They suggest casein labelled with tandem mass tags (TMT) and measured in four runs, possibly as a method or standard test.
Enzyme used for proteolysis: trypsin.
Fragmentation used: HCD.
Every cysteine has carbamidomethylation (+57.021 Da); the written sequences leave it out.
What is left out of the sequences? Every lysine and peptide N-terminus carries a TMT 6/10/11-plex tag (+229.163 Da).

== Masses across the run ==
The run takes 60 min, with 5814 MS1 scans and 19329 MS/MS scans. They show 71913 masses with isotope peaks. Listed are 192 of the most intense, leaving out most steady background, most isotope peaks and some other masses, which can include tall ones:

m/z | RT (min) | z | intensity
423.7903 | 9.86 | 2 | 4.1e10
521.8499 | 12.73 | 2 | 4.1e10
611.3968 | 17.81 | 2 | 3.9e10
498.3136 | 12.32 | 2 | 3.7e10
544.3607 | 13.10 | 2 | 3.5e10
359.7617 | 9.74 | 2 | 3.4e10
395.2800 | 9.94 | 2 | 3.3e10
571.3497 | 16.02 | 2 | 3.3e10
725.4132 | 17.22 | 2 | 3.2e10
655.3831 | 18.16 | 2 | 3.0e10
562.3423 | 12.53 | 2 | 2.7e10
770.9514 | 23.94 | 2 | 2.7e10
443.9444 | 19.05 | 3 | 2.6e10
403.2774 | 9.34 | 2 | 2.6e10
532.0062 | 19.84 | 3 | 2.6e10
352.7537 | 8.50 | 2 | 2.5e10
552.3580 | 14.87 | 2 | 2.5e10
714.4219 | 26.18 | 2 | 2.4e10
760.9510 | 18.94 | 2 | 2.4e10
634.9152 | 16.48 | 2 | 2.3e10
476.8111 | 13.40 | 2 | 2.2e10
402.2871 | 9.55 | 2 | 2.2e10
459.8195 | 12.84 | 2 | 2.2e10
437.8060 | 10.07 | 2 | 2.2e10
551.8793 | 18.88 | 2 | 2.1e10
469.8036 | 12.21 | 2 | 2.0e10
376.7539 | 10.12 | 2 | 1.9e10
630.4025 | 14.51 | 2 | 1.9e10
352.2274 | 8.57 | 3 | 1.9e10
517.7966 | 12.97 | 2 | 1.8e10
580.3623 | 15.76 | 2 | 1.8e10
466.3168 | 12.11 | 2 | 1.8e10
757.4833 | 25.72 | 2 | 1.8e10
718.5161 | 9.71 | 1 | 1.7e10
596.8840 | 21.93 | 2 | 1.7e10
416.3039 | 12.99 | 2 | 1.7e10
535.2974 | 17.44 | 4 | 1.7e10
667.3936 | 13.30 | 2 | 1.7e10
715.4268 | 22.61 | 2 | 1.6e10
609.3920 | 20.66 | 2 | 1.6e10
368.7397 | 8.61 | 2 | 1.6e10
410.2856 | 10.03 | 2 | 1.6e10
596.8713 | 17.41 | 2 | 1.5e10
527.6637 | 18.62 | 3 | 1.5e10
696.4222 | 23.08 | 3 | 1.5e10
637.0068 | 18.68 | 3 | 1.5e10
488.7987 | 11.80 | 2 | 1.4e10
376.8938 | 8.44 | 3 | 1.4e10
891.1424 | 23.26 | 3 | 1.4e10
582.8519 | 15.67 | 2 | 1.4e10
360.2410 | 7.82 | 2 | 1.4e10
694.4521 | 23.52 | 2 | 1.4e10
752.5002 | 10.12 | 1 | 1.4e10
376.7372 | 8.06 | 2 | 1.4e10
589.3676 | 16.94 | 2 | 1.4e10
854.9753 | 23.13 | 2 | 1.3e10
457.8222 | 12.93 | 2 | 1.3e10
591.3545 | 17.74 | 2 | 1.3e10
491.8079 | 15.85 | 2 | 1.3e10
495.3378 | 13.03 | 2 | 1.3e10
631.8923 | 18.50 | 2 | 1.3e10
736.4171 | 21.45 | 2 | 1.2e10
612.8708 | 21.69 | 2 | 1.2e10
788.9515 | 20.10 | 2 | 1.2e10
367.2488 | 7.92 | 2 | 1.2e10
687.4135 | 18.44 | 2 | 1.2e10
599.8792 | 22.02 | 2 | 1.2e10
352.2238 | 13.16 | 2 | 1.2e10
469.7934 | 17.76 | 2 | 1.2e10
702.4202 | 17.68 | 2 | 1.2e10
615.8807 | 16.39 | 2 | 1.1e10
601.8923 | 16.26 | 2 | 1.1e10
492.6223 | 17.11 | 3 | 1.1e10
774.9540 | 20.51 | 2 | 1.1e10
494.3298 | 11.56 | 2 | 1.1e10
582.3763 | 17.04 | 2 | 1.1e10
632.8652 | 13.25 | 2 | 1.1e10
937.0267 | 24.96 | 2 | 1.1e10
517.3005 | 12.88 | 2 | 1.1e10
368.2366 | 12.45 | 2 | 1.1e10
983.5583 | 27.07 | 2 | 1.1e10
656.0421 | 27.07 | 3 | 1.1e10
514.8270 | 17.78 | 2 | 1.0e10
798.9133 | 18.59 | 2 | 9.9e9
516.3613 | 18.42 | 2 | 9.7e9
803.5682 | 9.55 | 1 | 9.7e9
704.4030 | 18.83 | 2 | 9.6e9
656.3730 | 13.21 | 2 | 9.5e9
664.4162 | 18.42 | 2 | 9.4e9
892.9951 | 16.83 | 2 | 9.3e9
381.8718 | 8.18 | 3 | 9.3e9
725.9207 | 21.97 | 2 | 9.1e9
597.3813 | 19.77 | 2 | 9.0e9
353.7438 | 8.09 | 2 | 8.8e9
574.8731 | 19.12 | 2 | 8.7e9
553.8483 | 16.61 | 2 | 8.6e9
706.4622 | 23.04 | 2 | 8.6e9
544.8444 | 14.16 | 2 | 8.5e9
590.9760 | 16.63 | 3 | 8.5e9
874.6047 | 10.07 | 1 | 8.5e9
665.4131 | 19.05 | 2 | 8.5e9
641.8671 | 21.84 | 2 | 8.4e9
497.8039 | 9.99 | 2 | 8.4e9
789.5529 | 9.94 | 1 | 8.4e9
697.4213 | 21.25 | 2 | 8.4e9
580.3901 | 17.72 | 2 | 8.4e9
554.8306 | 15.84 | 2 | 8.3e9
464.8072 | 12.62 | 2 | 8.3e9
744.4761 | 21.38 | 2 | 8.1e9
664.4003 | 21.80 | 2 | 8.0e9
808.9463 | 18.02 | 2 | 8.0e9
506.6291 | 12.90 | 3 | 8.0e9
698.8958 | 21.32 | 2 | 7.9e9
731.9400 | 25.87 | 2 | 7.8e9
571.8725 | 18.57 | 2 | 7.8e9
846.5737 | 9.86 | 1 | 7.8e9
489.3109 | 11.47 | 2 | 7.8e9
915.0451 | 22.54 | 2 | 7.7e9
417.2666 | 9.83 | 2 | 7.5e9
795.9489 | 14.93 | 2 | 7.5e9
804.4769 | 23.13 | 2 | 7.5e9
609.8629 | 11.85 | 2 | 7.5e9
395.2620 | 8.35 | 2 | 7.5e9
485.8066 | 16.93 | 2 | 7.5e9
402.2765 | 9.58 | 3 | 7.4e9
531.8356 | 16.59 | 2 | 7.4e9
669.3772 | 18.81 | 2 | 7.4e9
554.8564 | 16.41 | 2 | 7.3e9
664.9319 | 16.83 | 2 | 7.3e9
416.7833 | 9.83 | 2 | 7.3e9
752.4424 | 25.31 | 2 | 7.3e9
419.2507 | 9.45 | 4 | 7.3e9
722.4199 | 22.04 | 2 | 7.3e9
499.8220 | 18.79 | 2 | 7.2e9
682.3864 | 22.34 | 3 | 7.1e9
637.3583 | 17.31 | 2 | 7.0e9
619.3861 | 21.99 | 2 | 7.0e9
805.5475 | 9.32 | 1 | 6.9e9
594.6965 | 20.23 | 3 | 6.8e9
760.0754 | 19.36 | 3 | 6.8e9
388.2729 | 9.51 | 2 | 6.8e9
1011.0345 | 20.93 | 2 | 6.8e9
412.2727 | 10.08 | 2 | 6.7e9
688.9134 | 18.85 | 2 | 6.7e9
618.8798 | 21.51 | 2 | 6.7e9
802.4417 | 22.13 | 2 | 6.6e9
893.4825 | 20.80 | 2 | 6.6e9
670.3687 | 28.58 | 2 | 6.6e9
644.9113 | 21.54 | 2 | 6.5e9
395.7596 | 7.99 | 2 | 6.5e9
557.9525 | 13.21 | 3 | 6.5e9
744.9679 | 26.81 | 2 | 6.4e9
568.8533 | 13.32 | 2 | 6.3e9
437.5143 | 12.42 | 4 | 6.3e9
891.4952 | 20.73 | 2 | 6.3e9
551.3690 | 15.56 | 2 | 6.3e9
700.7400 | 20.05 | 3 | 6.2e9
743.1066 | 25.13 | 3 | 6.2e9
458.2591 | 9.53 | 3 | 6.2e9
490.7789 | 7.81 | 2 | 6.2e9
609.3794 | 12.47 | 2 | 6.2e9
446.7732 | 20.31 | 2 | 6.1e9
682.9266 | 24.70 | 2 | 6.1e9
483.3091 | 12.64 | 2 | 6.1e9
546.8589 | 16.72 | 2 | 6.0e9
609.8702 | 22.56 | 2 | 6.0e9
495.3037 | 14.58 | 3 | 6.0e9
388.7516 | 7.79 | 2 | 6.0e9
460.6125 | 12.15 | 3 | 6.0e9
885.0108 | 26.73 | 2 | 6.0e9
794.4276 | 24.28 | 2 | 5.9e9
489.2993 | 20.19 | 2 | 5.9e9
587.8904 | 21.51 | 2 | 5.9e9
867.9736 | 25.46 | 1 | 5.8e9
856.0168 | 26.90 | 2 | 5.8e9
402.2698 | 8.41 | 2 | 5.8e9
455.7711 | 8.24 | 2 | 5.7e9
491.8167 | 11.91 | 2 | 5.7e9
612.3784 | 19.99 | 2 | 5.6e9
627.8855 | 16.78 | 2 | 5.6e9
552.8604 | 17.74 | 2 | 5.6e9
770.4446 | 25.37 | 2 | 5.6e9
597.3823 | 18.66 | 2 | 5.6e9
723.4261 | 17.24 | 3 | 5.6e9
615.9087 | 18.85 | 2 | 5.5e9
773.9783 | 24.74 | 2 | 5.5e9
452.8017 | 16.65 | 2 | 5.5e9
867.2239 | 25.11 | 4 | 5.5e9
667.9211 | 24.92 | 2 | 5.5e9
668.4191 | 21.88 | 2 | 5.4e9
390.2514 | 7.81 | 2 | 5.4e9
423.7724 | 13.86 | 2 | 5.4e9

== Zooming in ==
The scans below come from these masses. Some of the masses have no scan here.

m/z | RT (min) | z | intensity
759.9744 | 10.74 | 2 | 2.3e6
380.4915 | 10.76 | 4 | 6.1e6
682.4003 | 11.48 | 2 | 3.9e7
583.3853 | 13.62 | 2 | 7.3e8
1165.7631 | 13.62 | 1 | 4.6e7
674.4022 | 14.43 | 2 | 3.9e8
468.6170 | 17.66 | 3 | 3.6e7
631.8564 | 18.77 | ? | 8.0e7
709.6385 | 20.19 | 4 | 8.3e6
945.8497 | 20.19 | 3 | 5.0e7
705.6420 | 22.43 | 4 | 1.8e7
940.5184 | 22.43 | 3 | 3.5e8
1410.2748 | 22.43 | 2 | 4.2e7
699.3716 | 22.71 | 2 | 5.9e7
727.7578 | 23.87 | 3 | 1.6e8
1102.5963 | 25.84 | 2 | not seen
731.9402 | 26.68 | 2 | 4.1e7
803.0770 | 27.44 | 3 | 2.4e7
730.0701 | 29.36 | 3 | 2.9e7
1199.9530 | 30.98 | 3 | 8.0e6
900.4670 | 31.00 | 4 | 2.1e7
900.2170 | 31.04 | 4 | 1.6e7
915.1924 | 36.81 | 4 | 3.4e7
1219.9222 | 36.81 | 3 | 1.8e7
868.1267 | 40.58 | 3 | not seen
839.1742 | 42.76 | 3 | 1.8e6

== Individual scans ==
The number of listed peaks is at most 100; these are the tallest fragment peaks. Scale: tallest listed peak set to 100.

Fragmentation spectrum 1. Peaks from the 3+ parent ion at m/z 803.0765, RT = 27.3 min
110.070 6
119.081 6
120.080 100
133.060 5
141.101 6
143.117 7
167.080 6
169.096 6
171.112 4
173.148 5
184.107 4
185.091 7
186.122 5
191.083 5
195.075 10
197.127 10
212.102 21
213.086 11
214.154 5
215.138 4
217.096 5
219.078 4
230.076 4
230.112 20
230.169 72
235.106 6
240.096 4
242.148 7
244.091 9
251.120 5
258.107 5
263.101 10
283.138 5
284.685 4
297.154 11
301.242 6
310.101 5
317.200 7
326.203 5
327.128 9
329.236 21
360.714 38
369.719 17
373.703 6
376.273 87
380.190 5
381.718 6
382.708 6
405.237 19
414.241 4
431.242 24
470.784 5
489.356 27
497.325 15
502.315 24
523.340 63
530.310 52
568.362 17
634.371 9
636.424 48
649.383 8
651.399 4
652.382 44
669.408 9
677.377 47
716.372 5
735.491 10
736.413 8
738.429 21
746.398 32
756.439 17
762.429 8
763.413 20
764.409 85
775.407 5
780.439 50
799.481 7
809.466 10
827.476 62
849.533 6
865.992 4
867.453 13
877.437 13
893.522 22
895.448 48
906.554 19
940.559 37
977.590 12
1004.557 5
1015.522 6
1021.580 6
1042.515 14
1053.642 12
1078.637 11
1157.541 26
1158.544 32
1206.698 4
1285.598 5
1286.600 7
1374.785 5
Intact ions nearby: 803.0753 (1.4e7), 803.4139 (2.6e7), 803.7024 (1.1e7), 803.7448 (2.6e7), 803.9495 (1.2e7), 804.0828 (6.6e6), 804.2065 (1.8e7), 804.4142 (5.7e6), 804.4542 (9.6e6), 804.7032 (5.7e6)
Proposed peptides:
- SNVFSMFDQTQIQEFK (confidence 0.99)
Labelled peaks:
m/z 120.080: imm. F
m/z 191.083: internal SM-CO
m/z 212.102: internal QT-H2O
m/z 214.154: internal QI-CO
m/z 217.096: internal FS-H2O
m/z 219.078: internal SM
m/z 230.112: internal QT
m/z 230.169: whole tag
m/z 235.106: internal FS
m/z 240.096: internal QE-H2O
m/z 242.148: internal QI
m/z 244.091: internal DQ
m/z 258.107: internal QE
m/z 263.101: internal FD
m/z 317.200: b1
m/z 376.273: y1
m/z 381.718: y4-H2O 2+
m/z 431.242: b2
m/z 502.315: a3
m/z 523.340: y2
m/z 530.310: b3
m/z 634.371: y3-H2O
m/z 649.383: a4
m/z 652.382: y3
m/z 677.377: b4
m/z 736.413: a5
m/z 746.398: b5-H2O
m/z 762.429: y4-H2O
m/z 763.413: y4-NH3
m/z 764.409: b5
m/z 780.439: y4
m/z 867.453: a6
m/z 877.437: b6-H2O
m/z 893.522: y5
m/z 895.448: b6
m/z 1004.557: y6-NH3
m/z 1021.580: y6
m/z 1042.515: b7
m/z 1157.541: b8
m/z 1158.544: b8 M+1
m/z 1285.598: b9
m/z 1286.600: b9 M+1

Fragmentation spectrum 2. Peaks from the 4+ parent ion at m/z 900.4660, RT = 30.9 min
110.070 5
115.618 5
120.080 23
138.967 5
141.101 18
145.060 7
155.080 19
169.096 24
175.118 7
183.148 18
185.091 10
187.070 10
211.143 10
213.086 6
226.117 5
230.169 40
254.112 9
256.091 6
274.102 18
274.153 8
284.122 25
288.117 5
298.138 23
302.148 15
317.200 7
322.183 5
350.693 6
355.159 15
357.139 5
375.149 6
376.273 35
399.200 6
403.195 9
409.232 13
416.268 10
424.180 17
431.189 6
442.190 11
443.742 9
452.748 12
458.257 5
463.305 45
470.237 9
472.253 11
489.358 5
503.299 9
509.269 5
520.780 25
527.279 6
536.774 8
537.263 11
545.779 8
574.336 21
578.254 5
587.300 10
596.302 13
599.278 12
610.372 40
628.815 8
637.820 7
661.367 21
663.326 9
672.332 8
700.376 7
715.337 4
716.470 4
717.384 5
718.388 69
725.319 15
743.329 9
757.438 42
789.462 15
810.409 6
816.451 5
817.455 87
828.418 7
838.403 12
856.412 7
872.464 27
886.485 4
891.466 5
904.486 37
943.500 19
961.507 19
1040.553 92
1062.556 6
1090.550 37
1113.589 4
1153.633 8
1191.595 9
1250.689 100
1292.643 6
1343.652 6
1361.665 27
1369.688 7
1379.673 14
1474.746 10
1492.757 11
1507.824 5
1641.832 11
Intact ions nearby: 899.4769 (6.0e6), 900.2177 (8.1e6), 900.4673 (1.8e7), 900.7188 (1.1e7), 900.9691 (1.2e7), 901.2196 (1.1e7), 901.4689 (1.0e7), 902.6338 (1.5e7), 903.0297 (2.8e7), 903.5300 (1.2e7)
Proposed peptides:
- SVSASGVSGETTSIPGFPAEGSIPLPADFFSK with an M+1 precursor (confidence 0.99)
Labelled peaks:
m/z 120.080: imm. F
m/z 141.101: internal PA-CO
m/z 145.060: internal SG
m/z 155.080: internal PG
m/z 169.096: internal PA
m/z 183.148: internal IP-CO
m/z 187.070: internal GE
m/z 211.143: internal IP
m/z 230.169: whole tag
m/z 256.091: internal SGE-H2O
m/z 274.102: internal SGE
m/z 284.122: internal PAD
m/z 288.117: internal GET
m/z 298.138: internal PAE
m/z 302.148: internal PGF
m/z 317.200: b1
m/z 355.159: internal PAEG
m/z 375.149: internal SGET
m/z 376.273: y1
m/z 399.200: internal PGFP
m/z 416.268: b2
m/z 431.189: internal PADF
m/z 442.190: internal PAEGS
m/z 463.305: y2
m/z 470.237: internal PGFPA
m/z 472.253: y6 2+
m/z 503.299: b3
m/z 520.780: y7 2+
m/z 574.336: b4
m/z 578.254: internal PADFF
m/z 599.278: internal PGFPAE
m/z 610.372: y3
m/z 661.367: b5
m/z 700.376: b6-H2O
m/z 718.388: b6
m/z 757.438: y4
m/z 789.462: a7
m/z 817.455: b7
m/z 872.464: y5
m/z 886.485: b8-H2O
m/z 904.486: b8
m/z 943.500: y6
m/z 961.507: b9
m/z 1040.553: y7
m/z 1062.556: a10
m/z 1090.550: b10
m/z 1153.633: y8
m/z 1191.595: b11
m/z 1250.689: y9
m/z 1292.643: b12
m/z 1361.665: b13-H2O
m/z 1379.673: b13
m/z 1474.746: b14-H2O
m/z 1492.757: b14
m/z 1507.824: y12

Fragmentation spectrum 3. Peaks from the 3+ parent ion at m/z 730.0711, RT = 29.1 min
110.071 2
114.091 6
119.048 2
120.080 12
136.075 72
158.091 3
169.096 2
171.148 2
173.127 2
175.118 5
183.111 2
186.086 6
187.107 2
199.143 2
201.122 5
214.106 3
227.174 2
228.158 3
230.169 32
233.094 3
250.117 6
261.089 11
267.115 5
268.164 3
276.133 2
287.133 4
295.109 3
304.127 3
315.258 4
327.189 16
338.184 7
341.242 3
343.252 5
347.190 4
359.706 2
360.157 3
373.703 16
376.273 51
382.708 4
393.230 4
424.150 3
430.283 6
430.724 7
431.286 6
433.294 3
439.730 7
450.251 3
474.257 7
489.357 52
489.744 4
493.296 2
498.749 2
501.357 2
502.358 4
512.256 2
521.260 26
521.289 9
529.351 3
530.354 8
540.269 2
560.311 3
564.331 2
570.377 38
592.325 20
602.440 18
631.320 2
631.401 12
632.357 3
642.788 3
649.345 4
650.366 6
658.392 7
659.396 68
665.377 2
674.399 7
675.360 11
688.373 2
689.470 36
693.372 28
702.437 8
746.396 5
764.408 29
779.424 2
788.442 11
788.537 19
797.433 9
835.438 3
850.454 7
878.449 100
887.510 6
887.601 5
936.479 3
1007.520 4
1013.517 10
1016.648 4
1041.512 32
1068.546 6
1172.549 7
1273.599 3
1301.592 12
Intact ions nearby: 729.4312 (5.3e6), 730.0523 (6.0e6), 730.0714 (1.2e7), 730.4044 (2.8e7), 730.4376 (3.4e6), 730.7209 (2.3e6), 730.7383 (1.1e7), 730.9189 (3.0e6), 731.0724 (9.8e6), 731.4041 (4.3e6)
Proposed peptides:
- YGAATANYMEVVSLLK (confidence 0.99)
Labelled peaks:
m/z 136.075: imm. Y
m/z 158.091: internal AN-CO
m/z 169.096: internal VS-H2O
m/z 171.148: internal VV-CO
m/z 173.127: internal SL-CO
m/z 183.111: internal SL-H2O
m/z 186.086: internal AN
m/z 187.107: internal VS
m/z 199.143: internal VV
m/z 201.122: internal SL
m/z 227.174: internal LL
m/z 230.169: whole tag
m/z 233.094: internal ME-CO
m/z 261.089: internal ME
m/z 267.115: internal YM-CO
m/z 287.133: internal TAN
m/z 295.109: internal YM
m/z 360.157: internal MEV
m/z 376.273: y1
m/z 393.230: b1
m/z 424.150: internal YME
m/z 450.251: b2
m/z 489.357: y2
m/z 493.296: a3
m/z 521.289: b3
m/z 564.331: a4
m/z 592.325: b4
m/z 602.440: y3
m/z 665.377: a5
m/z 675.360: b5-H2O
m/z 689.470: y4
m/z 693.372: b5
m/z 746.396: b6-H2O
m/z 764.408: b6
m/z 788.537: y5
m/z 850.454: a7
m/z 878.449: b7
m/z 887.601: y6
m/z 1013.517: a8
m/z 1016.648: y7
m/z 1041.512: b8
m/z 1172.549: b9
m/z 1273.599: a10
m/z 1301.592: b10
Likely interfering peptide: YGISFVDGLATFQISNAR (3+, m/z 730.05): y1 175.118, y5 560.311, b4 650.366, y6 688.373, b5 797.433, y7 835.438, y8 936.479, y9 1007.520, b8 1068.546

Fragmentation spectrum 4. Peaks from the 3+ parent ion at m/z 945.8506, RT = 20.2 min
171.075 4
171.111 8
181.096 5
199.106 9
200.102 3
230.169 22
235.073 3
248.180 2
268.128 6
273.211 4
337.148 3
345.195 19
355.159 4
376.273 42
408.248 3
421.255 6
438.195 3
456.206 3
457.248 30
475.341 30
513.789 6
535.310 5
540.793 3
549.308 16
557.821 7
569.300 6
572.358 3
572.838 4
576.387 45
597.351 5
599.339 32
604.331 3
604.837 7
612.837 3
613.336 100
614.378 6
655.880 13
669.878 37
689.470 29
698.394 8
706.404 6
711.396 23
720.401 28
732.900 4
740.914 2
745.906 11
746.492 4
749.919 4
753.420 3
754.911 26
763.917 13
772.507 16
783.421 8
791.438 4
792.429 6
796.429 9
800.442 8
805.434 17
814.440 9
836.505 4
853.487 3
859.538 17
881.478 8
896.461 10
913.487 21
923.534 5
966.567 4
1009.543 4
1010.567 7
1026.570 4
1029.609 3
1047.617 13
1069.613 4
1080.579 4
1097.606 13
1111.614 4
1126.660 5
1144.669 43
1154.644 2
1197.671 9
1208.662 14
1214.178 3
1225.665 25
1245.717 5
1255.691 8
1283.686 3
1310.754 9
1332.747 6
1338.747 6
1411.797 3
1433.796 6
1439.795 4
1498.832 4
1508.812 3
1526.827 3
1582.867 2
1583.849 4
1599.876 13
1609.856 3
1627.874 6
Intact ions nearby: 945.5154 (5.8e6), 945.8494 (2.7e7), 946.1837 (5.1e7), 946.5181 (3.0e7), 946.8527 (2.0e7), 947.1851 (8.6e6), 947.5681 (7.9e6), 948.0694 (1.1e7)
Proposed peptides:
- DIRPSDIAQITSTPTSSM[Oxidation]LTVK (confidence 0.99)
Labelled peaks:
m/z 171.111: internal TP-CO
m/z 181.096: internal TP-H2O
m/z 199.106: internal TP
m/z 200.102: internal AQ
m/z 230.169: whole tag
m/z 235.073: internal SM[Oxidation]
m/z 345.195: b1
m/z 376.273: y1
m/z 457.248: b6 2+
m/z 475.341: y2
m/z 513.789: b7 2+
m/z 540.793: b8-NH3 2+
m/z 549.308: b8 2+
m/z 572.838: y9-CH4SO 2+
m/z 576.387: y3
m/z 597.351: b3-NH3
m/z 604.331: b9-H2O 2+
m/z 604.837: y9 2+
m/z 613.336: b9 2+
m/z 614.378: b3
m/z 669.878: b10 2+
m/z 689.470: y4
m/z 711.396: b11-H2O 2+
m/z 720.401: b11 2+
m/z 754.911: b12-H2O 2+
m/z 763.917: b12 2+
m/z 772.507: y5-CH4SO
m/z 805.434: b13-H2O 2+
m/z 814.440: b13 2+
m/z 836.505: y5
m/z 859.538: y6-CH4SO
m/z 896.461: b6-NH3
m/z 913.487: b6
m/z 923.534: y6
m/z 1009.543: b7-NH3
m/z 1010.567: y7
m/z 1026.570: b7
m/z 1047.617: y8-CH4SO
m/z 1069.613: a8
m/z 1080.579: b8-NH3
m/z 1097.606: b8
m/z 1111.614: y8
m/z 1144.669: y9-CH4SO
m/z 1197.671: a9
m/z 1208.662: y9
m/z 1225.665: b9
m/z 1245.717: y10-CH4SO
m/z 1310.754: a10
m/z 1332.747: y11-CH4SO
m/z 1338.747: b10
m/z 1411.797: a11
m/z 1433.796: y12-CH4SO
m/z 1439.795: b11
m/z 1498.832: a12
m/z 1508.812: b12-H2O
m/z 1526.827: b12
m/z 1599.876: a13
m/z 1609.856: b13-H2O
m/z 1627.874: b13

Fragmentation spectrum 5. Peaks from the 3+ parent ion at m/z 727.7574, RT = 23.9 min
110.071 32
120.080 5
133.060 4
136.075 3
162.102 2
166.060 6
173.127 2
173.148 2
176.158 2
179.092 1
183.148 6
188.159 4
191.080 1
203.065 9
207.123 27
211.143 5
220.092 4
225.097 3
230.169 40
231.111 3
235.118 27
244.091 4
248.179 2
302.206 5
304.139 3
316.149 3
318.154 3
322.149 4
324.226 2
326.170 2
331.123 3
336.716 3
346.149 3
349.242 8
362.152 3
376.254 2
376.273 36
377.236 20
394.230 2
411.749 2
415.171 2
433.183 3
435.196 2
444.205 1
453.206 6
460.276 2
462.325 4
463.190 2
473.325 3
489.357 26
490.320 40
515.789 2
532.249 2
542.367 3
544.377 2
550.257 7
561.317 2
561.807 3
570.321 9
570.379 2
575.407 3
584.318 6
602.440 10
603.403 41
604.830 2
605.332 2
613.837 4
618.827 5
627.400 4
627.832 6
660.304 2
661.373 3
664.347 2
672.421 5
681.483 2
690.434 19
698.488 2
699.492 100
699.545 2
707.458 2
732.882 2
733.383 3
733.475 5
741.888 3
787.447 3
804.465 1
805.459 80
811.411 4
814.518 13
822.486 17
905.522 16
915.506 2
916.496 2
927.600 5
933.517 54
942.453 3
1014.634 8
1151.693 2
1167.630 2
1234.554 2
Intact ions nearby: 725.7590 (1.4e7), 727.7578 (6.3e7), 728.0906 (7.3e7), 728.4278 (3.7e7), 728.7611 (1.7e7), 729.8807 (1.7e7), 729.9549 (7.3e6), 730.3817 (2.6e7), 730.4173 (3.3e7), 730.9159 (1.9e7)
Proposed peptides:
- FLISDQPHSIDPLLK (confidence 0.99)
Labelled peaks:
m/z 110.071: imm. H
m/z 120.080: imm. F
m/z 183.148: internal PL-CO
m/z 203.065: internal SD
m/z 207.123: internal PH-CO
m/z 211.143: internal PL
m/z 225.097: internal HS
m/z 230.169: whole tag
m/z 235.118: internal PH
m/z 244.091: internal DQ
m/z 304.139: internal PHS-H2O
m/z 316.149: internal ISD
m/z 322.149: internal PHS
m/z 324.226: internal PLL
m/z 326.170: internal IDP
m/z 331.123: internal SDQ
m/z 349.242: a1
m/z 376.273: y1
m/z 377.236: b1
m/z 444.205: internal ISDQ
m/z 453.206: internal HSID
m/z 462.325: a2
m/z 489.357: y2
m/z 490.320: b2
m/z 550.257: internal PHSID
m/z 575.407: a3
m/z 584.318: b8 2+
m/z 602.440: y3
m/z 603.403: b3
m/z 618.827: b9-H2O 2+
m/z 627.832: b9 2+
m/z 672.421: b4-H2O
m/z 681.483: y4-H2O
m/z 690.434: b4
m/z 699.492: y4
m/z 732.882: b11-H2O 2+
m/z 733.383: b11-H2O 2+ M+1
m/z 741.888: b11 2+
m/z 787.447: b5-H2O
m/z 805.459: b5
m/z 814.518: y5
m/z 905.522: a6
m/z 915.506: b6-H2O
m/z 916.496: b6-NH3
m/z 927.600: y6
m/z 933.517: b6
m/z 1014.634: y7
m/z 1151.693: y8
m/z 1167.630: b8
Likely interfering peptide: DGVYFMYEALHGPPK (3+, m/z 728.05): y2 473.325, y3 570.379, y4 627.400, b4 664.347, b5 811.411, b6 942.453, b8 1234.554

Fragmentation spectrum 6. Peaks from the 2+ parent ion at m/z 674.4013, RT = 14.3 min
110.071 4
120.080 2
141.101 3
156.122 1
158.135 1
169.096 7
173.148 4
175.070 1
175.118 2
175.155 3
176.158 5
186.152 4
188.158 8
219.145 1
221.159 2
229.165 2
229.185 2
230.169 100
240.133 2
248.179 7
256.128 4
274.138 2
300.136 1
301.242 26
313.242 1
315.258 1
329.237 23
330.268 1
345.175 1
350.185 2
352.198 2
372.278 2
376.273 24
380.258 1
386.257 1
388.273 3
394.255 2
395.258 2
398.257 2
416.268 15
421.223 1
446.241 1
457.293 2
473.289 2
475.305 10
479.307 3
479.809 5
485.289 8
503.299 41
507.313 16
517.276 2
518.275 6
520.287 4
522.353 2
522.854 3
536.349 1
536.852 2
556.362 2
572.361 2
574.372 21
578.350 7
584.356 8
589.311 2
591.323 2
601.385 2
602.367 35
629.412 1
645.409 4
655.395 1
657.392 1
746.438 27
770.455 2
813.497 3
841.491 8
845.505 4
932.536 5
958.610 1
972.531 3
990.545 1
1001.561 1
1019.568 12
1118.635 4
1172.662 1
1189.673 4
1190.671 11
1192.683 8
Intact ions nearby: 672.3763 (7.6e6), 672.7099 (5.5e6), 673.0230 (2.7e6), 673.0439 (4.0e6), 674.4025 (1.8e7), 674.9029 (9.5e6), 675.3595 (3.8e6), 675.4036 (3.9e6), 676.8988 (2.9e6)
Proposed peptides:
- VSSVAPAMK (confidence 0.99)
Labelled peaks:
m/z 141.101: internal AP-CO
m/z 169.096: internal AP
m/z 175.070: internal SS
m/z 230.169: whole tag
m/z 240.133: internal APA
m/z 256.128: internal SSV-H2O
m/z 274.138: internal SSV
m/z 300.136: internal PAM
m/z 301.242: a1
m/z 329.237: b1
m/z 345.175: internal SSVA
m/z 376.273: y1
m/z 388.273: a2
m/z 398.257: b2-H2O
m/z 416.268: b2
m/z 475.305: a3
m/z 485.289: b3-H2O
m/z 503.299: b3
m/z 507.313: y2
m/z 574.372: a4
m/z 578.350: y3
m/z 584.356: b4-H2O
m/z 602.367: b4
m/z 655.395: b5-H2O
m/z 657.392: y4-H2O
m/z 746.438: y5
m/z 770.455: b6
m/z 813.497: a7
m/z 841.491: b7
m/z 845.505: y6
m/z 932.536: y7
m/z 972.531: b8
m/z 1001.561: y8-H2O
m/z 1019.568: y8

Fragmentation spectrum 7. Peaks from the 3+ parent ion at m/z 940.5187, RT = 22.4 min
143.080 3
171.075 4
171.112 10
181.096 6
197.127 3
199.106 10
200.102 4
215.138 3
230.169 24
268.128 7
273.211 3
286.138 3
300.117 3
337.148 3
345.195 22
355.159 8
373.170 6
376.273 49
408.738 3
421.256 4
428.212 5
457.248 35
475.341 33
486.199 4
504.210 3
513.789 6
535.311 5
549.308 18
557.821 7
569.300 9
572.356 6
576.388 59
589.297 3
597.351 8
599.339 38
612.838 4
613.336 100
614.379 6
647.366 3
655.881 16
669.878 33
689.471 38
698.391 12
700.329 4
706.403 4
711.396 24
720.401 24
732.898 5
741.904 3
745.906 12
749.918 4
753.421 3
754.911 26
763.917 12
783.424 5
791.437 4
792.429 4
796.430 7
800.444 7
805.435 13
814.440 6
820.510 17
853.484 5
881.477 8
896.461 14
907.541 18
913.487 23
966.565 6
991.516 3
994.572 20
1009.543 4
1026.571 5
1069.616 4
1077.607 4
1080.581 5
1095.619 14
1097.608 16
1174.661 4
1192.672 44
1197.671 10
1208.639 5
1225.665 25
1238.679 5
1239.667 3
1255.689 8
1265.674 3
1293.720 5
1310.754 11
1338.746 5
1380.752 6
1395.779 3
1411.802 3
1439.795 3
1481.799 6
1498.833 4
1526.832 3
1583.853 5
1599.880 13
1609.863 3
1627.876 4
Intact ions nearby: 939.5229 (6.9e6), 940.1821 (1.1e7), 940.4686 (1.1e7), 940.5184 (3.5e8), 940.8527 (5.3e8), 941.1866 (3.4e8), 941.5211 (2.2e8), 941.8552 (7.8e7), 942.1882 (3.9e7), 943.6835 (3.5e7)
Relative to scan 4, the neutral mass is about 16.00 Da lighter. Recurring here: scan 4's b12, b12 2+, b13, b13 2+, y1, y2, y3 and y4. Shifted by that mass: that scan's y5 to 820.510, y6 to 907.541, y7 to 994.572, y8 to 1095.619, y9 to 1192.672.
Proposed peptides:
- DIRPSDIAQITSTPTSSMLTVK (confidence 0.99)
Labelled peaks:
m/z 171.112: internal TP-CO
m/z 181.096: internal TP-H2O
m/z 197.127: internal IT-H2O
m/z 199.106: internal TP
m/z 200.102: internal AQ
m/z 215.138: internal IT
m/z 230.169: whole tag
m/z 268.128: internal STP-H2O
m/z 286.138: internal STP
m/z 300.117: internal PSD
m/z 345.195: b1
m/z 373.170: internal PTSS
m/z 376.273: y1
m/z 428.212: internal DIAQ
m/z 457.248: b6 2+
m/z 475.341: y2
m/z 504.210: internal PTSSM
m/z 513.789: b7 2+
m/z 549.308: b8 2+
m/z 576.388: y3
m/z 597.351: b3-NH3
m/z 613.336: b9 2+
m/z 614.379: b3
m/z 647.366: y10 2+
m/z 669.878: b10 2+
m/z 689.471: y4
m/z 711.396: b11-H2O 2+
m/z 720.401: b11 2+
m/z 754.911: b12-H2O 2+
m/z 763.917: b12 2+
m/z 805.435: b13-H2O 2+
m/z 814.440: b13 2+
m/z 820.510: y5
m/z 896.461: b6-NH3
m/z 907.541: y6
m/z 913.487: b6
m/z 991.516: b17-H2O 2+
m/z 994.572: y7
m/z 1009.543: b7-NH3
m/z 1026.571: b7
m/z 1069.616: a8
m/z 1077.607: y8-H2O
m/z 1080.581: b8-NH3
m/z 1095.619: y8
m/z 1097.608: b8
m/z 1174.661: y9-H2O
m/z 1192.672: y9
m/z 1197.671: a9
m/z 1208.639: b9-NH3
m/z 1225.665: b9
m/z 1293.720: y10
m/z 1310.754: a10
m/z 1338.746: b10
m/z 1380.752: y11
m/z 1411.802: a11
m/z 1439.795: b11
m/z 1481.799: y12
m/z 1498.833: a12
m/z 1526.832: b12
m/z 1599.880: a13
m/z 1609.863: b13-H2O
m/z 1627.876: b13

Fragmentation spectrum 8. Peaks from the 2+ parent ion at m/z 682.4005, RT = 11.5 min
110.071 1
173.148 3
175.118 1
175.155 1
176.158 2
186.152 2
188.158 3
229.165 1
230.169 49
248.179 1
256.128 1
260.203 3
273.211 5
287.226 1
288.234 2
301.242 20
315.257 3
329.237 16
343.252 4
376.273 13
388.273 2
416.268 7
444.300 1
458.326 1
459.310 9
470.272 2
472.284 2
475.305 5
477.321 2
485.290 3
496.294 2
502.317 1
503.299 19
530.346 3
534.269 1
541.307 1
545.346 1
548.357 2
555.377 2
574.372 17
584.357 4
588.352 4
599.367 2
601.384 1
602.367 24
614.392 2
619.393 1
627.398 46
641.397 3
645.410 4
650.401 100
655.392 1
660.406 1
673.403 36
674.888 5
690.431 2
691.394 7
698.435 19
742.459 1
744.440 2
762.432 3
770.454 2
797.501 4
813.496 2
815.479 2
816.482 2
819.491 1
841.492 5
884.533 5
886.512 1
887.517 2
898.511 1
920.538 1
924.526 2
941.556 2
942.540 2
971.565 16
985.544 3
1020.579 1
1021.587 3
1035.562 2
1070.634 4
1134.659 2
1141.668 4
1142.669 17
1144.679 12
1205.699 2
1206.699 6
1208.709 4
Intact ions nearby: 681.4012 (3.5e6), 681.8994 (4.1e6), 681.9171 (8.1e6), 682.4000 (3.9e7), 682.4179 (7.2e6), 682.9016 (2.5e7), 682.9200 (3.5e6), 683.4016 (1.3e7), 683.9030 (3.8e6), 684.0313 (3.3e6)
Against scan 6, this peptide measures about 16.00 Da heavier. Shared peaks include that scan's b1, b2, b3, b4, b6, b7 and y1. Moved by the same mass: scan 6's y5 to 762.432, y8 to 1035.562.
Proposed peptides:
- VSSVAPAM[Oxidation]K (confidence 0.99)
Labelled peaks:
m/z 230.169: whole tag
m/z 301.242: a1
m/z 329.237: b1
m/z 376.273: y1
m/z 388.273: a2
m/z 416.268: b2
m/z 459.310: y2-CH4SO
m/z 475.305: a3
m/z 485.290: b3-H2O
m/z 503.299: b3
m/z 530.346: y3-CH4SO
m/z 574.372: a4
m/z 584.357: b4-H2O
m/z 602.367: b4
m/z 627.398: y4-CH4SO
m/z 645.410: a5
m/z 650.401: parent-CH4SO 2+
m/z 655.392: b5-H2O
m/z 673.403: b5
m/z 691.394: y4
m/z 698.435: y5-CH4SO
m/z 742.459: a6
m/z 762.432: y5
m/z 770.454: b6
m/z 797.501: y6-CH4SO
m/z 813.496: a7
m/z 841.492: b7
m/z 884.533: y7-CH4SO
m/z 924.526: b8-CH4SO
m/z 971.565: y8-CH4SO
m/z 1035.562: y8

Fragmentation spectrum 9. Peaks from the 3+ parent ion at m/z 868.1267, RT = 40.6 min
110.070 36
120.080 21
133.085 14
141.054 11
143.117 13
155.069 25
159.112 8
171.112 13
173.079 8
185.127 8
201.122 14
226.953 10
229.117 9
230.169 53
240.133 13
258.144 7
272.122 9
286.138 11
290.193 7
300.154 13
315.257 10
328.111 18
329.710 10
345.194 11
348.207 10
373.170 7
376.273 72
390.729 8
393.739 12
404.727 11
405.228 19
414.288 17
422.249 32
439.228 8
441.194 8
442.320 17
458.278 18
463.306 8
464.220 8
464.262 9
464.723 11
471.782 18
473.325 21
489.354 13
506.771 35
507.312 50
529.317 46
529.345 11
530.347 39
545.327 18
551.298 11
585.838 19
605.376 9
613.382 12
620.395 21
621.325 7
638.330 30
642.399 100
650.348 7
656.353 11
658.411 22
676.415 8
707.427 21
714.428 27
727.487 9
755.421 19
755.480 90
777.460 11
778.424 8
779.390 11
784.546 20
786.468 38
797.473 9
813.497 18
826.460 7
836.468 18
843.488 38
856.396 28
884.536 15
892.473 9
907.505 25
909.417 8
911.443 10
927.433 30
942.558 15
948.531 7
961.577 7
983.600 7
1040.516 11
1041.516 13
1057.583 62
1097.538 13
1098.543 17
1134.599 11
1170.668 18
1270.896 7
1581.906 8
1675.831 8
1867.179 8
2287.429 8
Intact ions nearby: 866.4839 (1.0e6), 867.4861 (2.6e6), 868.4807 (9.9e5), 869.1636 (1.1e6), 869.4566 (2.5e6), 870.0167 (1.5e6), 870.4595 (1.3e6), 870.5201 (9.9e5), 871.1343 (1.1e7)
Proposed peptides: no peptide assigned

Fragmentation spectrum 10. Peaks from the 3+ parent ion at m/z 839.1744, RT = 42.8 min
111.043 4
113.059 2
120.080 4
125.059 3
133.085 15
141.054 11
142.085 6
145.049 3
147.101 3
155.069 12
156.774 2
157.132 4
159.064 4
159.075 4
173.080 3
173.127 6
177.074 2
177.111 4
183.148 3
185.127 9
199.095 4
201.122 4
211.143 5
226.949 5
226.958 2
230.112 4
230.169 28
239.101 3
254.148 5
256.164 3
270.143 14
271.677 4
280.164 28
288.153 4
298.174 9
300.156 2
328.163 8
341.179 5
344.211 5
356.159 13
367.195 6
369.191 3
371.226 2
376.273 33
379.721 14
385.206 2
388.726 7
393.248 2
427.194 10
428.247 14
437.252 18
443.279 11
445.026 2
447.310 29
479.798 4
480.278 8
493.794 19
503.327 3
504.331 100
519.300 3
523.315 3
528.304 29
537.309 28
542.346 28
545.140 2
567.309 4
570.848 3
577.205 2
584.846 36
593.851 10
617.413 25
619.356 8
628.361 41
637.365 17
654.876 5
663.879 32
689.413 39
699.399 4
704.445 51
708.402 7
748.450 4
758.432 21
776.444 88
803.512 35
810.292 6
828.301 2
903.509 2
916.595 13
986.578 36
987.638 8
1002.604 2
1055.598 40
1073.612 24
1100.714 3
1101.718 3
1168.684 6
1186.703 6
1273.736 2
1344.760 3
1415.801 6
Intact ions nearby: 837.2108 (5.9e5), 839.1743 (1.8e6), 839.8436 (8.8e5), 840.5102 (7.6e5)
Proposed peptides:
- NVVFSPLSISAALAIVSLGAK (confidence 0.99)
Labelled peaks:
m/z 120.080: imm. F
m/z 157.132: internal AL-CO
m/z 159.075: internal SA
m/z 173.127: internal LS-CO
m/z 183.148: internal PL-CO
m/z 185.127: internal AL
m/z 201.122: internal LS
m/z 211.143: internal PL
m/z 230.112: internal SAA
m/z 230.169: whole tag
m/z 256.164: internal AAL
m/z 270.143: internal SIS-H2O
m/z 280.164: internal SPL-H2O
m/z 288.153: internal SIS
m/z 298.174: internal SPL
m/z 344.211: b1
m/z 371.226: internal AIVS
m/z 376.273: y1
m/z 385.206: internal SPLS
m/z 443.279: b2
m/z 447.310: y2
m/z 504.331: y3
m/z 542.346: b3
m/z 617.413: y4
m/z 689.413: b4
m/z 704.445: y5
m/z 748.450: a5
m/z 758.432: b5-H2O
m/z 776.444: b5
m/z 803.512: y6
m/z 916.595: y7
m/z 986.578: b7
m/z 987.638: y8
m/z 1055.598: b8-H2O
m/z 1073.612: b8
m/z 1100.714: y9
m/z 1101.718: y9 M+1
m/z 1168.684: b9-H2O
m/z 1186.703: b9
m/z 1273.736: b10
m/z 1344.760: b11
m/z 1415.801: b12

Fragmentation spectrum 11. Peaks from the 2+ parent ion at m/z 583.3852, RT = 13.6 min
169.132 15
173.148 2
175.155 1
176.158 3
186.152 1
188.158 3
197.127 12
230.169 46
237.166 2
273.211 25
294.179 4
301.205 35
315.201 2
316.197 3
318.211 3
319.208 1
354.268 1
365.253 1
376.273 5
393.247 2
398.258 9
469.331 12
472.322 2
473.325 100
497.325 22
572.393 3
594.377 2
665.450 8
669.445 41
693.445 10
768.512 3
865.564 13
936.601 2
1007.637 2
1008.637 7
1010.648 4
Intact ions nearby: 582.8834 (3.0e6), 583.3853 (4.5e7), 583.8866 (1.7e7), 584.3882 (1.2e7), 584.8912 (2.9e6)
Proposed peptides:
- APVPVPK (confidence 0.99)
Labelled peaks:
m/z 169.132: internal PV-CO
m/z 197.127: internal PV
m/z 230.169: whole tag
m/z 273.211: a1
m/z 294.179: internal PVP
m/z 301.205: b1
m/z 376.273: y1
m/z 393.247: internal PVPV
m/z 398.258: b2
m/z 469.331: a3
m/z 473.325: y2
m/z 497.325: b3
m/z 572.393: y3
m/z 594.377: b4
m/z 665.450: a5
m/z 669.445: y4
m/z 693.445: b5
m/z 768.512: y5
m/z 865.564: y6

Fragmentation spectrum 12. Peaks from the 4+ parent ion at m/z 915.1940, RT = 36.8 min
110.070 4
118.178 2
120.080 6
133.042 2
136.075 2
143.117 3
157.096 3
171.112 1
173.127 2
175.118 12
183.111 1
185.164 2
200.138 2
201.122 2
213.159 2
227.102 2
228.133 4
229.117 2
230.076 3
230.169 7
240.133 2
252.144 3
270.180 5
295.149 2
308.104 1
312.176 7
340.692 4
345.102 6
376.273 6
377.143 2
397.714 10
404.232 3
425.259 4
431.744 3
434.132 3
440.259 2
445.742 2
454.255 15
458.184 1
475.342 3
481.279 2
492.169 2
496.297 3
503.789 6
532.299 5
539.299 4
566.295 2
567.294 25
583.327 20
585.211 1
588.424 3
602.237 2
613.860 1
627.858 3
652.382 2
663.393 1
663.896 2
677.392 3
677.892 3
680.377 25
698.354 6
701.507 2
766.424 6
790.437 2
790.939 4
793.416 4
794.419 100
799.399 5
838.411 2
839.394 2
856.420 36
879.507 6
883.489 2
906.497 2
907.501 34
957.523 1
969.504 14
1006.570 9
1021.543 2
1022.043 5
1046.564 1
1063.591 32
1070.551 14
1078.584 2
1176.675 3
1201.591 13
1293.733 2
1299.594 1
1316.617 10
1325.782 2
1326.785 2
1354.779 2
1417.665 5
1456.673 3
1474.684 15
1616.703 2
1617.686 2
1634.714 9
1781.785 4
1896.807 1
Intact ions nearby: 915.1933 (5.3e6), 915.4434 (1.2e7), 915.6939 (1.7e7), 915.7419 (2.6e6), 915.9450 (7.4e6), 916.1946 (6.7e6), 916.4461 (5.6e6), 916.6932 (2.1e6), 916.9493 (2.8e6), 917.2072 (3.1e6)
Proposed peptides:
- SSYLNIVGLVGSIDNDFCGTDMTIGTDSALHR (confidence 0.99)
Labelled peaks:
m/z 110.070: imm. H
m/z 120.080: imm. F
m/z 133.042: imm. C(cam)
m/z 136.075: imm. Y
m/z 143.117: internal GL-CO
m/z 157.096: internal VG
m/z 171.112: internal GL
m/z 173.127: internal SI-CO
m/z 175.118: y1
m/z 183.111: internal SI-H2O
m/z 185.164: internal IV-CO
m/z 200.138: internal LN-CO
m/z 201.122: internal SI
m/z 213.159: internal IV
m/z 228.133: internal LN
m/z 229.117: internal ID
m/z 230.076: internal DN
m/z 230.169: whole tag
m/z 270.180: internal IVG
m/z 295.149: y2-NH3
m/z 308.104: internal FC
m/z 312.176: y2
m/z 345.102: internal DND
m/z 377.143: internal NDF
m/z 404.232: b2
m/z 425.259: y3
m/z 434.132: internal CGTD
m/z 458.184: internal IDND
m/z 492.169: internal DNDF
m/z 496.297: y4
m/z 539.299: a3
m/z 566.295: y5-NH3
m/z 567.294: b3
m/z 583.327: y5
m/z 652.382: a4
m/z 680.377: b4
m/z 698.354: y6
m/z 766.424: a5
m/z 794.419: b5
m/z 799.399: y7
m/z 838.411: y8-H2O
m/z 839.394: y8-NH3
m/z 856.420: y8
m/z 879.507: a6
m/z 907.501: b6
m/z 969.504: y9
m/z 1006.570: b7
m/z 1046.564: b8-NH3
m/z 1063.591: b8
m/z 1070.551: y10
m/z 1176.675: b9
m/z 1201.591: y11
m/z 1299.594: y12-NH3
m/z 1316.617: y12
m/z 1417.665: y13
m/z 1456.673: y14-H2O
m/z 1474.684: y14
m/z 1616.703: y15-H2O
m/z 1617.686: y15-NH3
m/z 1634.714: y15
m/z 1781.785: y16
m/z 1896.807: y17

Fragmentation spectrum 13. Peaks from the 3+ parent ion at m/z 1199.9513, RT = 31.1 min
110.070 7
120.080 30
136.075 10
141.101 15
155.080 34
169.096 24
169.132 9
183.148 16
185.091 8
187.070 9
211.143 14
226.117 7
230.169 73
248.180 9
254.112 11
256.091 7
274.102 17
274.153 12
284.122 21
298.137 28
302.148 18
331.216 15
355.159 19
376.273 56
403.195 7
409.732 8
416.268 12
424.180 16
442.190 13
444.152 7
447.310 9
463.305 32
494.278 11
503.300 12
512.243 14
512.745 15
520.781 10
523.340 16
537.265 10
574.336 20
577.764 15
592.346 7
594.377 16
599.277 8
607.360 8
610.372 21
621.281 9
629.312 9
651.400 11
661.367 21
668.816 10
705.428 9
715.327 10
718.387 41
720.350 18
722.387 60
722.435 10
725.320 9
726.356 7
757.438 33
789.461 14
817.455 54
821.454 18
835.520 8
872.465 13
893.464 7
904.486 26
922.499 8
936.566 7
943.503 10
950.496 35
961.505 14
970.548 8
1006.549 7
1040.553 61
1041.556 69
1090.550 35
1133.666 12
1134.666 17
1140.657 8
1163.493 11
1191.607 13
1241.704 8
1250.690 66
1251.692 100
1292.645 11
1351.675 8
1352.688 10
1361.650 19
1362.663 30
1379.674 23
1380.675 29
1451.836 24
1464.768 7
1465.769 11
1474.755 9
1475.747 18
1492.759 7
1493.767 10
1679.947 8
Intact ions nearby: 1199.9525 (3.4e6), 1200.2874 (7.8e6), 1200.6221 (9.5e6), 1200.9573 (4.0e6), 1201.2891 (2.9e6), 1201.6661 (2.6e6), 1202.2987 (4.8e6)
Proposed peptides:
- SVSASGVSGETTSIPGFPAEGSIPLPADFFSK (confidence 0.99)
Labelled peaks:
m/z 120.080: imm. F
m/z 230.169: whole tag
m/z 256.091: internal SGE-H2O
m/z 274.102: internal SGE
m/z 284.122: internal PAD
m/z 298.137: internal PAE
m/z 302.148: internal PGF
m/z 355.159: internal PAEG
m/z 376.273: y1
m/z 416.268: b2
m/z 442.190: internal PAEGS
m/z 463.305: y2
m/z 503.300: b3
m/z 520.781: y7 2+
m/z 574.336: b4
m/z 599.277: internal PGFPAE
m/z 610.372: y3
m/z 661.367: b5
m/z 718.387: b6
m/z 757.438: y4
m/z 789.461: a7
m/z 817.455: b7
m/z 872.465: y5
m/z 904.486: b8
m/z 943.503: y6
m/z 961.505: b9
m/z 1040.553: y7
m/z 1041.556: y7 M+1
m/z 1090.550: b10
m/z 1191.607: b11
m/z 1250.690: y9
m/z 1251.692: y9 M+1
m/z 1292.645: b12
m/z 1351.675: a13
m/z 1352.688: a13 M+1
m/z 1379.674: b13
m/z 1380.675: b13 M+1
m/z 1464.768: a14
m/z 1465.769: a14 M+1
m/z 1474.755: b14-H2O
m/z 1492.759: b14
m/z 1493.767: b14 M+1

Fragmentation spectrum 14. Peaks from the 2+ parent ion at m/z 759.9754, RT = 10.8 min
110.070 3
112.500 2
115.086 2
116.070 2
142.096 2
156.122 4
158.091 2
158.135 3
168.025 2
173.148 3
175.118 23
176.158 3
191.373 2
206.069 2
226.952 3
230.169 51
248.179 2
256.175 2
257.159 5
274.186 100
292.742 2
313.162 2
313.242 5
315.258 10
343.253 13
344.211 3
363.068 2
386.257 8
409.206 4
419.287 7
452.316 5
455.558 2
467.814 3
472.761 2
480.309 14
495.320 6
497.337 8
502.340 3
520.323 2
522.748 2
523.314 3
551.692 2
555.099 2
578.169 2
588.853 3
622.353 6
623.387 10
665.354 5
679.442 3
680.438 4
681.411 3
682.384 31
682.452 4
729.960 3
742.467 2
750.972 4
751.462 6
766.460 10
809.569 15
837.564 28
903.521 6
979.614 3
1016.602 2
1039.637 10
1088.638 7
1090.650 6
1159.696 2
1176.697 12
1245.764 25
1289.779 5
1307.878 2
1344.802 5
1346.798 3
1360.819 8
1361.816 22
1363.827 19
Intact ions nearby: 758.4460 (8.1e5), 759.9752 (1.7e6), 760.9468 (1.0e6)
Proposed peptides:
- LHKPPVDVR (confidence 0.98)
Labelled peaks:
m/z 110.070: imm. H
m/z 158.091: y1-NH3
m/z 175.118: y1
m/z 230.169: whole tag
m/z 256.175: y2-H2O
m/z 257.159: y2-NH3
m/z 274.186: y2
m/z 315.258: a1
m/z 343.253: b1
m/z 409.206: internal PPVD
m/z 452.316: a2
m/z 467.814: b4 2+
m/z 480.309: b2
m/z 495.320: internal HK
m/z 520.323: y7 2+
m/z 588.853: y8 2+
m/z 623.387: b7 2+
m/z 665.354: y6-NH3
m/z 682.384: y6
m/z 750.972: parent-H2O 2+
m/z 751.462: parent-NH3 2+
m/z 809.569: a3
m/z 837.564: b3
m/z 1039.637: y7
m/z 1176.697: y8
m/z 1245.764: b7

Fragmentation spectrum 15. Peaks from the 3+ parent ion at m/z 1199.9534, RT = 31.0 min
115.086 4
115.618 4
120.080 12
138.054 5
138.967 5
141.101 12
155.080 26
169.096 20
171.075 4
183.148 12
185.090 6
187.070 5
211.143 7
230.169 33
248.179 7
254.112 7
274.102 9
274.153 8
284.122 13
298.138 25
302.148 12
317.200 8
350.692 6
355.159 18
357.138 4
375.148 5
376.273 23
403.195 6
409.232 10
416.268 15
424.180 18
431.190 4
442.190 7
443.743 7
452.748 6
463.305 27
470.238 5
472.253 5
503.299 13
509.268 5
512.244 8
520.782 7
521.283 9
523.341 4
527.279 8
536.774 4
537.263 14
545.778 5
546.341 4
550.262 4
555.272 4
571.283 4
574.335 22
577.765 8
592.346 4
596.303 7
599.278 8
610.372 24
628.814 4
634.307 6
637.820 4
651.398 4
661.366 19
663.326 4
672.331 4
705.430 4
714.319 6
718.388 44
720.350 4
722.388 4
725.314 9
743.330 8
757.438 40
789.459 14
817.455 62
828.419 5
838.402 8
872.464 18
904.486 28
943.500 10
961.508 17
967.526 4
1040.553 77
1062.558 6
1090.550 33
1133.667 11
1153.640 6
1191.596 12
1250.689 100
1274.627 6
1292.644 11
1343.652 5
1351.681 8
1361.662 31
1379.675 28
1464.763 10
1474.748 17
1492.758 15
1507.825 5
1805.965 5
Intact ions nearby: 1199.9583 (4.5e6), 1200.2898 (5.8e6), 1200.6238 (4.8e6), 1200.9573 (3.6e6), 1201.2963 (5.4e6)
The same precursor as scan 13 and at about the same time. The peaks in common include scan 13's y2, y3, y4, y5, y6, y7, y7 2+ and y9.
Proposed peptides:
- SVSASGVSGETTSIPGFPAEGSIPLPADFFSK (confidence 0.99)
Labelled peaks:
m/z 120.080: imm. F
m/z 141.101: internal PA-CO
m/z 155.080: internal PG
m/z 169.096: internal PA
m/z 183.148: internal IP-CO
m/z 187.070: internal GE
m/z 211.143: internal IP
m/z 230.169: whole tag
m/z 274.102: internal SGE
m/z 284.122: internal PAD
m/z 298.138: internal PAE
m/z 302.148: internal PGF
m/z 317.200: b1
m/z 355.159: internal PAEG
m/z 375.148: internal SGET
m/z 376.273: y1
m/z 416.268: b2
m/z 431.190: internal PADF
m/z 442.190: internal PAEGS
m/z 463.305: y2
m/z 470.238: internal PGFPA
m/z 472.253: y6 2+
m/z 503.299: b3
m/z 520.782: y7 2+
m/z 546.341: a4
m/z 555.272: internal PAEGSI
m/z 574.335: b4
m/z 599.278: internal PGFPAE
m/z 610.372: y3
m/z 661.366: b5
m/z 718.388: b6
m/z 757.438: y4
m/z 789.459: a7
m/z 817.455: b7
m/z 872.464: y5
m/z 904.486: b8
m/z 943.500: y6
m/z 961.508: b9
m/z 1040.553: y7
m/z 1062.558: a10
m/z 1090.550: b10
m/z 1153.640: y8
m/z 1191.596: b11
m/z 1250.689: y9
m/z 1274.627: b12-H2O
m/z 1292.644: b12
m/z 1351.681: a13
m/z 1361.662: b13-H2O
m/z 1379.675: b13
m/z 1464.763: a14
m/z 1474.748: b14-H2O
m/z 1492.758: b14
m/z 1507.825: y12

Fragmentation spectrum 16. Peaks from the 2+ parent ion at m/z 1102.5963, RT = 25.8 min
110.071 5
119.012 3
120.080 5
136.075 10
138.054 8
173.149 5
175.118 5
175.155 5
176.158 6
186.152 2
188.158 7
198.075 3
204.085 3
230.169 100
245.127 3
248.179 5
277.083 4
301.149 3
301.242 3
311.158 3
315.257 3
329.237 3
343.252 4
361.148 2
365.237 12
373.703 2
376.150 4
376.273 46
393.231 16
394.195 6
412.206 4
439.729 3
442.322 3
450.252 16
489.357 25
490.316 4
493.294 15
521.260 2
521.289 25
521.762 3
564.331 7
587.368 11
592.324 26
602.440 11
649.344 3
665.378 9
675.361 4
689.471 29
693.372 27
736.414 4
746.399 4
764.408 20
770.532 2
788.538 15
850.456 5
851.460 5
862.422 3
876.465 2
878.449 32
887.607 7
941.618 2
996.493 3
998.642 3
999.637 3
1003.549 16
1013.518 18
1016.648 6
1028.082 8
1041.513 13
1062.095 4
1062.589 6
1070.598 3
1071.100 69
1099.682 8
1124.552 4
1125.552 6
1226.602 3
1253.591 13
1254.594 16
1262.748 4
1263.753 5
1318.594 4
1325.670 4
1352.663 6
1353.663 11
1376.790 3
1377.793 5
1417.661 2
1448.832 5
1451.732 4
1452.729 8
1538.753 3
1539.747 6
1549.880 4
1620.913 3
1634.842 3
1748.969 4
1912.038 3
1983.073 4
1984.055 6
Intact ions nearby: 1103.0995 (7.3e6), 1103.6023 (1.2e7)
Relative to scan 3, this peptide measures about 15.99 Da heavier. The peaks in common include scan 3's b8, y1, y2, y3, y4, y5, y6 and y7.
Proposed peptides:
- YGAATANYM[Oxidation]EVVSLLK (confidence 0.99)
Labelled peaks:
m/z 136.075: imm. Y
m/z 230.169: whole tag
m/z 277.083: internal M[Oxidation]E
m/z 301.149: internal GAAT
m/z 365.237: a1
m/z 376.150: internal M[Oxidation]EV
m/z 376.273: y1
m/z 393.231: b1
m/z 450.252: b2
m/z 489.357: y2
m/z 493.294: a3
m/z 521.289: b3
m/z 564.331: a4
m/z 592.324: b4
m/z 602.440: y3
m/z 665.378: a5
m/z 675.361: b5-H2O
m/z 689.471: y4
m/z 693.372: b5
m/z 736.414: a6
m/z 746.399: b6-H2O
m/z 764.408: b6
m/z 770.532: y5-H2O
m/z 788.538: y5
m/z 850.456: a7
m/z 878.449: b7
m/z 887.607: y6
m/z 998.642: y7-H2O
m/z 999.637: y7-H2O M+1
m/z 1013.518: a8
m/z 1016.648: y7
m/z 1041.513: b8
m/z 1070.598: parent-CH4SO 2+
m/z 1099.682: y8-CH4SO
m/z 1124.552: b9-CH4SO
m/z 1125.552: b9-CH4SO M+1
m/z 1253.591: b10-CH4SO
m/z 1254.594: b10-CH4SO M+1
m/z 1262.748: y9-CH4SO
m/z 1263.753: y9-CH4SO M+1
m/z 1352.663: b11-CH4SO
m/z 1376.790: y10-CH4SO
m/z 1377.793: y10-CH4SO M+1
m/z 1451.732: b12-CH4SO
m/z 1538.753: b13-CH4SO

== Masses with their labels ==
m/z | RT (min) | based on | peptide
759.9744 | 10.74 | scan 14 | LHKPPVDVR
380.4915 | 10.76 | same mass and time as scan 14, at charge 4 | LHKPPVDVR
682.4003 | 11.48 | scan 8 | VSSVAPAM[Oxidation]K
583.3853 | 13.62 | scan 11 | APVPVPK
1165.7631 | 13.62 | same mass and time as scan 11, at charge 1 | APVPVPK
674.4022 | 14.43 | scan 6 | VSSVAPAMK
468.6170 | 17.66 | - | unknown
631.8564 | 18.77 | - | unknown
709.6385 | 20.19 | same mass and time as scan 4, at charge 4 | DIRPSDIAQITSTPTSSM[Oxidation]LTVK
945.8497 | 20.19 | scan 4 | DIRPSDIAQITSTPTSSM[Oxidation]LTVK
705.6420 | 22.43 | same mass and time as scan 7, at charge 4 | DIRPSDIAQITSTPTSSMLTVK
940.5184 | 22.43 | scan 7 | DIRPSDIAQITSTPTSSMLTVK
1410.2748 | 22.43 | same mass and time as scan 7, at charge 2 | DIRPSDIAQITSTPTSSMLTVK
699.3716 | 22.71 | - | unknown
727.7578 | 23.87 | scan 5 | FLISDQPHSIDPLLK
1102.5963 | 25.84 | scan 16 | YGAATANYM[Oxidation]EVVSLLK
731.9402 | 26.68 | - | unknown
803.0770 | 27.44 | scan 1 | SNVFSMFDQTQIQEFK
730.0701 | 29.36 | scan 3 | YGAATANYMEVVSLLK
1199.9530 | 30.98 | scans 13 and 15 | SVSASGVSGETTSIPGFPAEGSIPLPADFFSK
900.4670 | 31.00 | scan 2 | SVSASGVSGETTSIPGFPAEGSIPLPADFFSK with an M+1 precursor
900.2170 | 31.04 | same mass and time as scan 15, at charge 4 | SVSASGVSGETTSIPGFPAEGSIPLPADFFSK
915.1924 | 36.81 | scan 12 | SSYLNIVGLVGSIDNDFCGTDMTIGTDSALHR
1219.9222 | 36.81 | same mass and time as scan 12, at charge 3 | SSYLNIVGLVGSIDNDFCGTDMTIGTDSALHR
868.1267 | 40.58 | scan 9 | unknown
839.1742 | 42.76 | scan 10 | NVVFSPLSISAALAIVSLGAK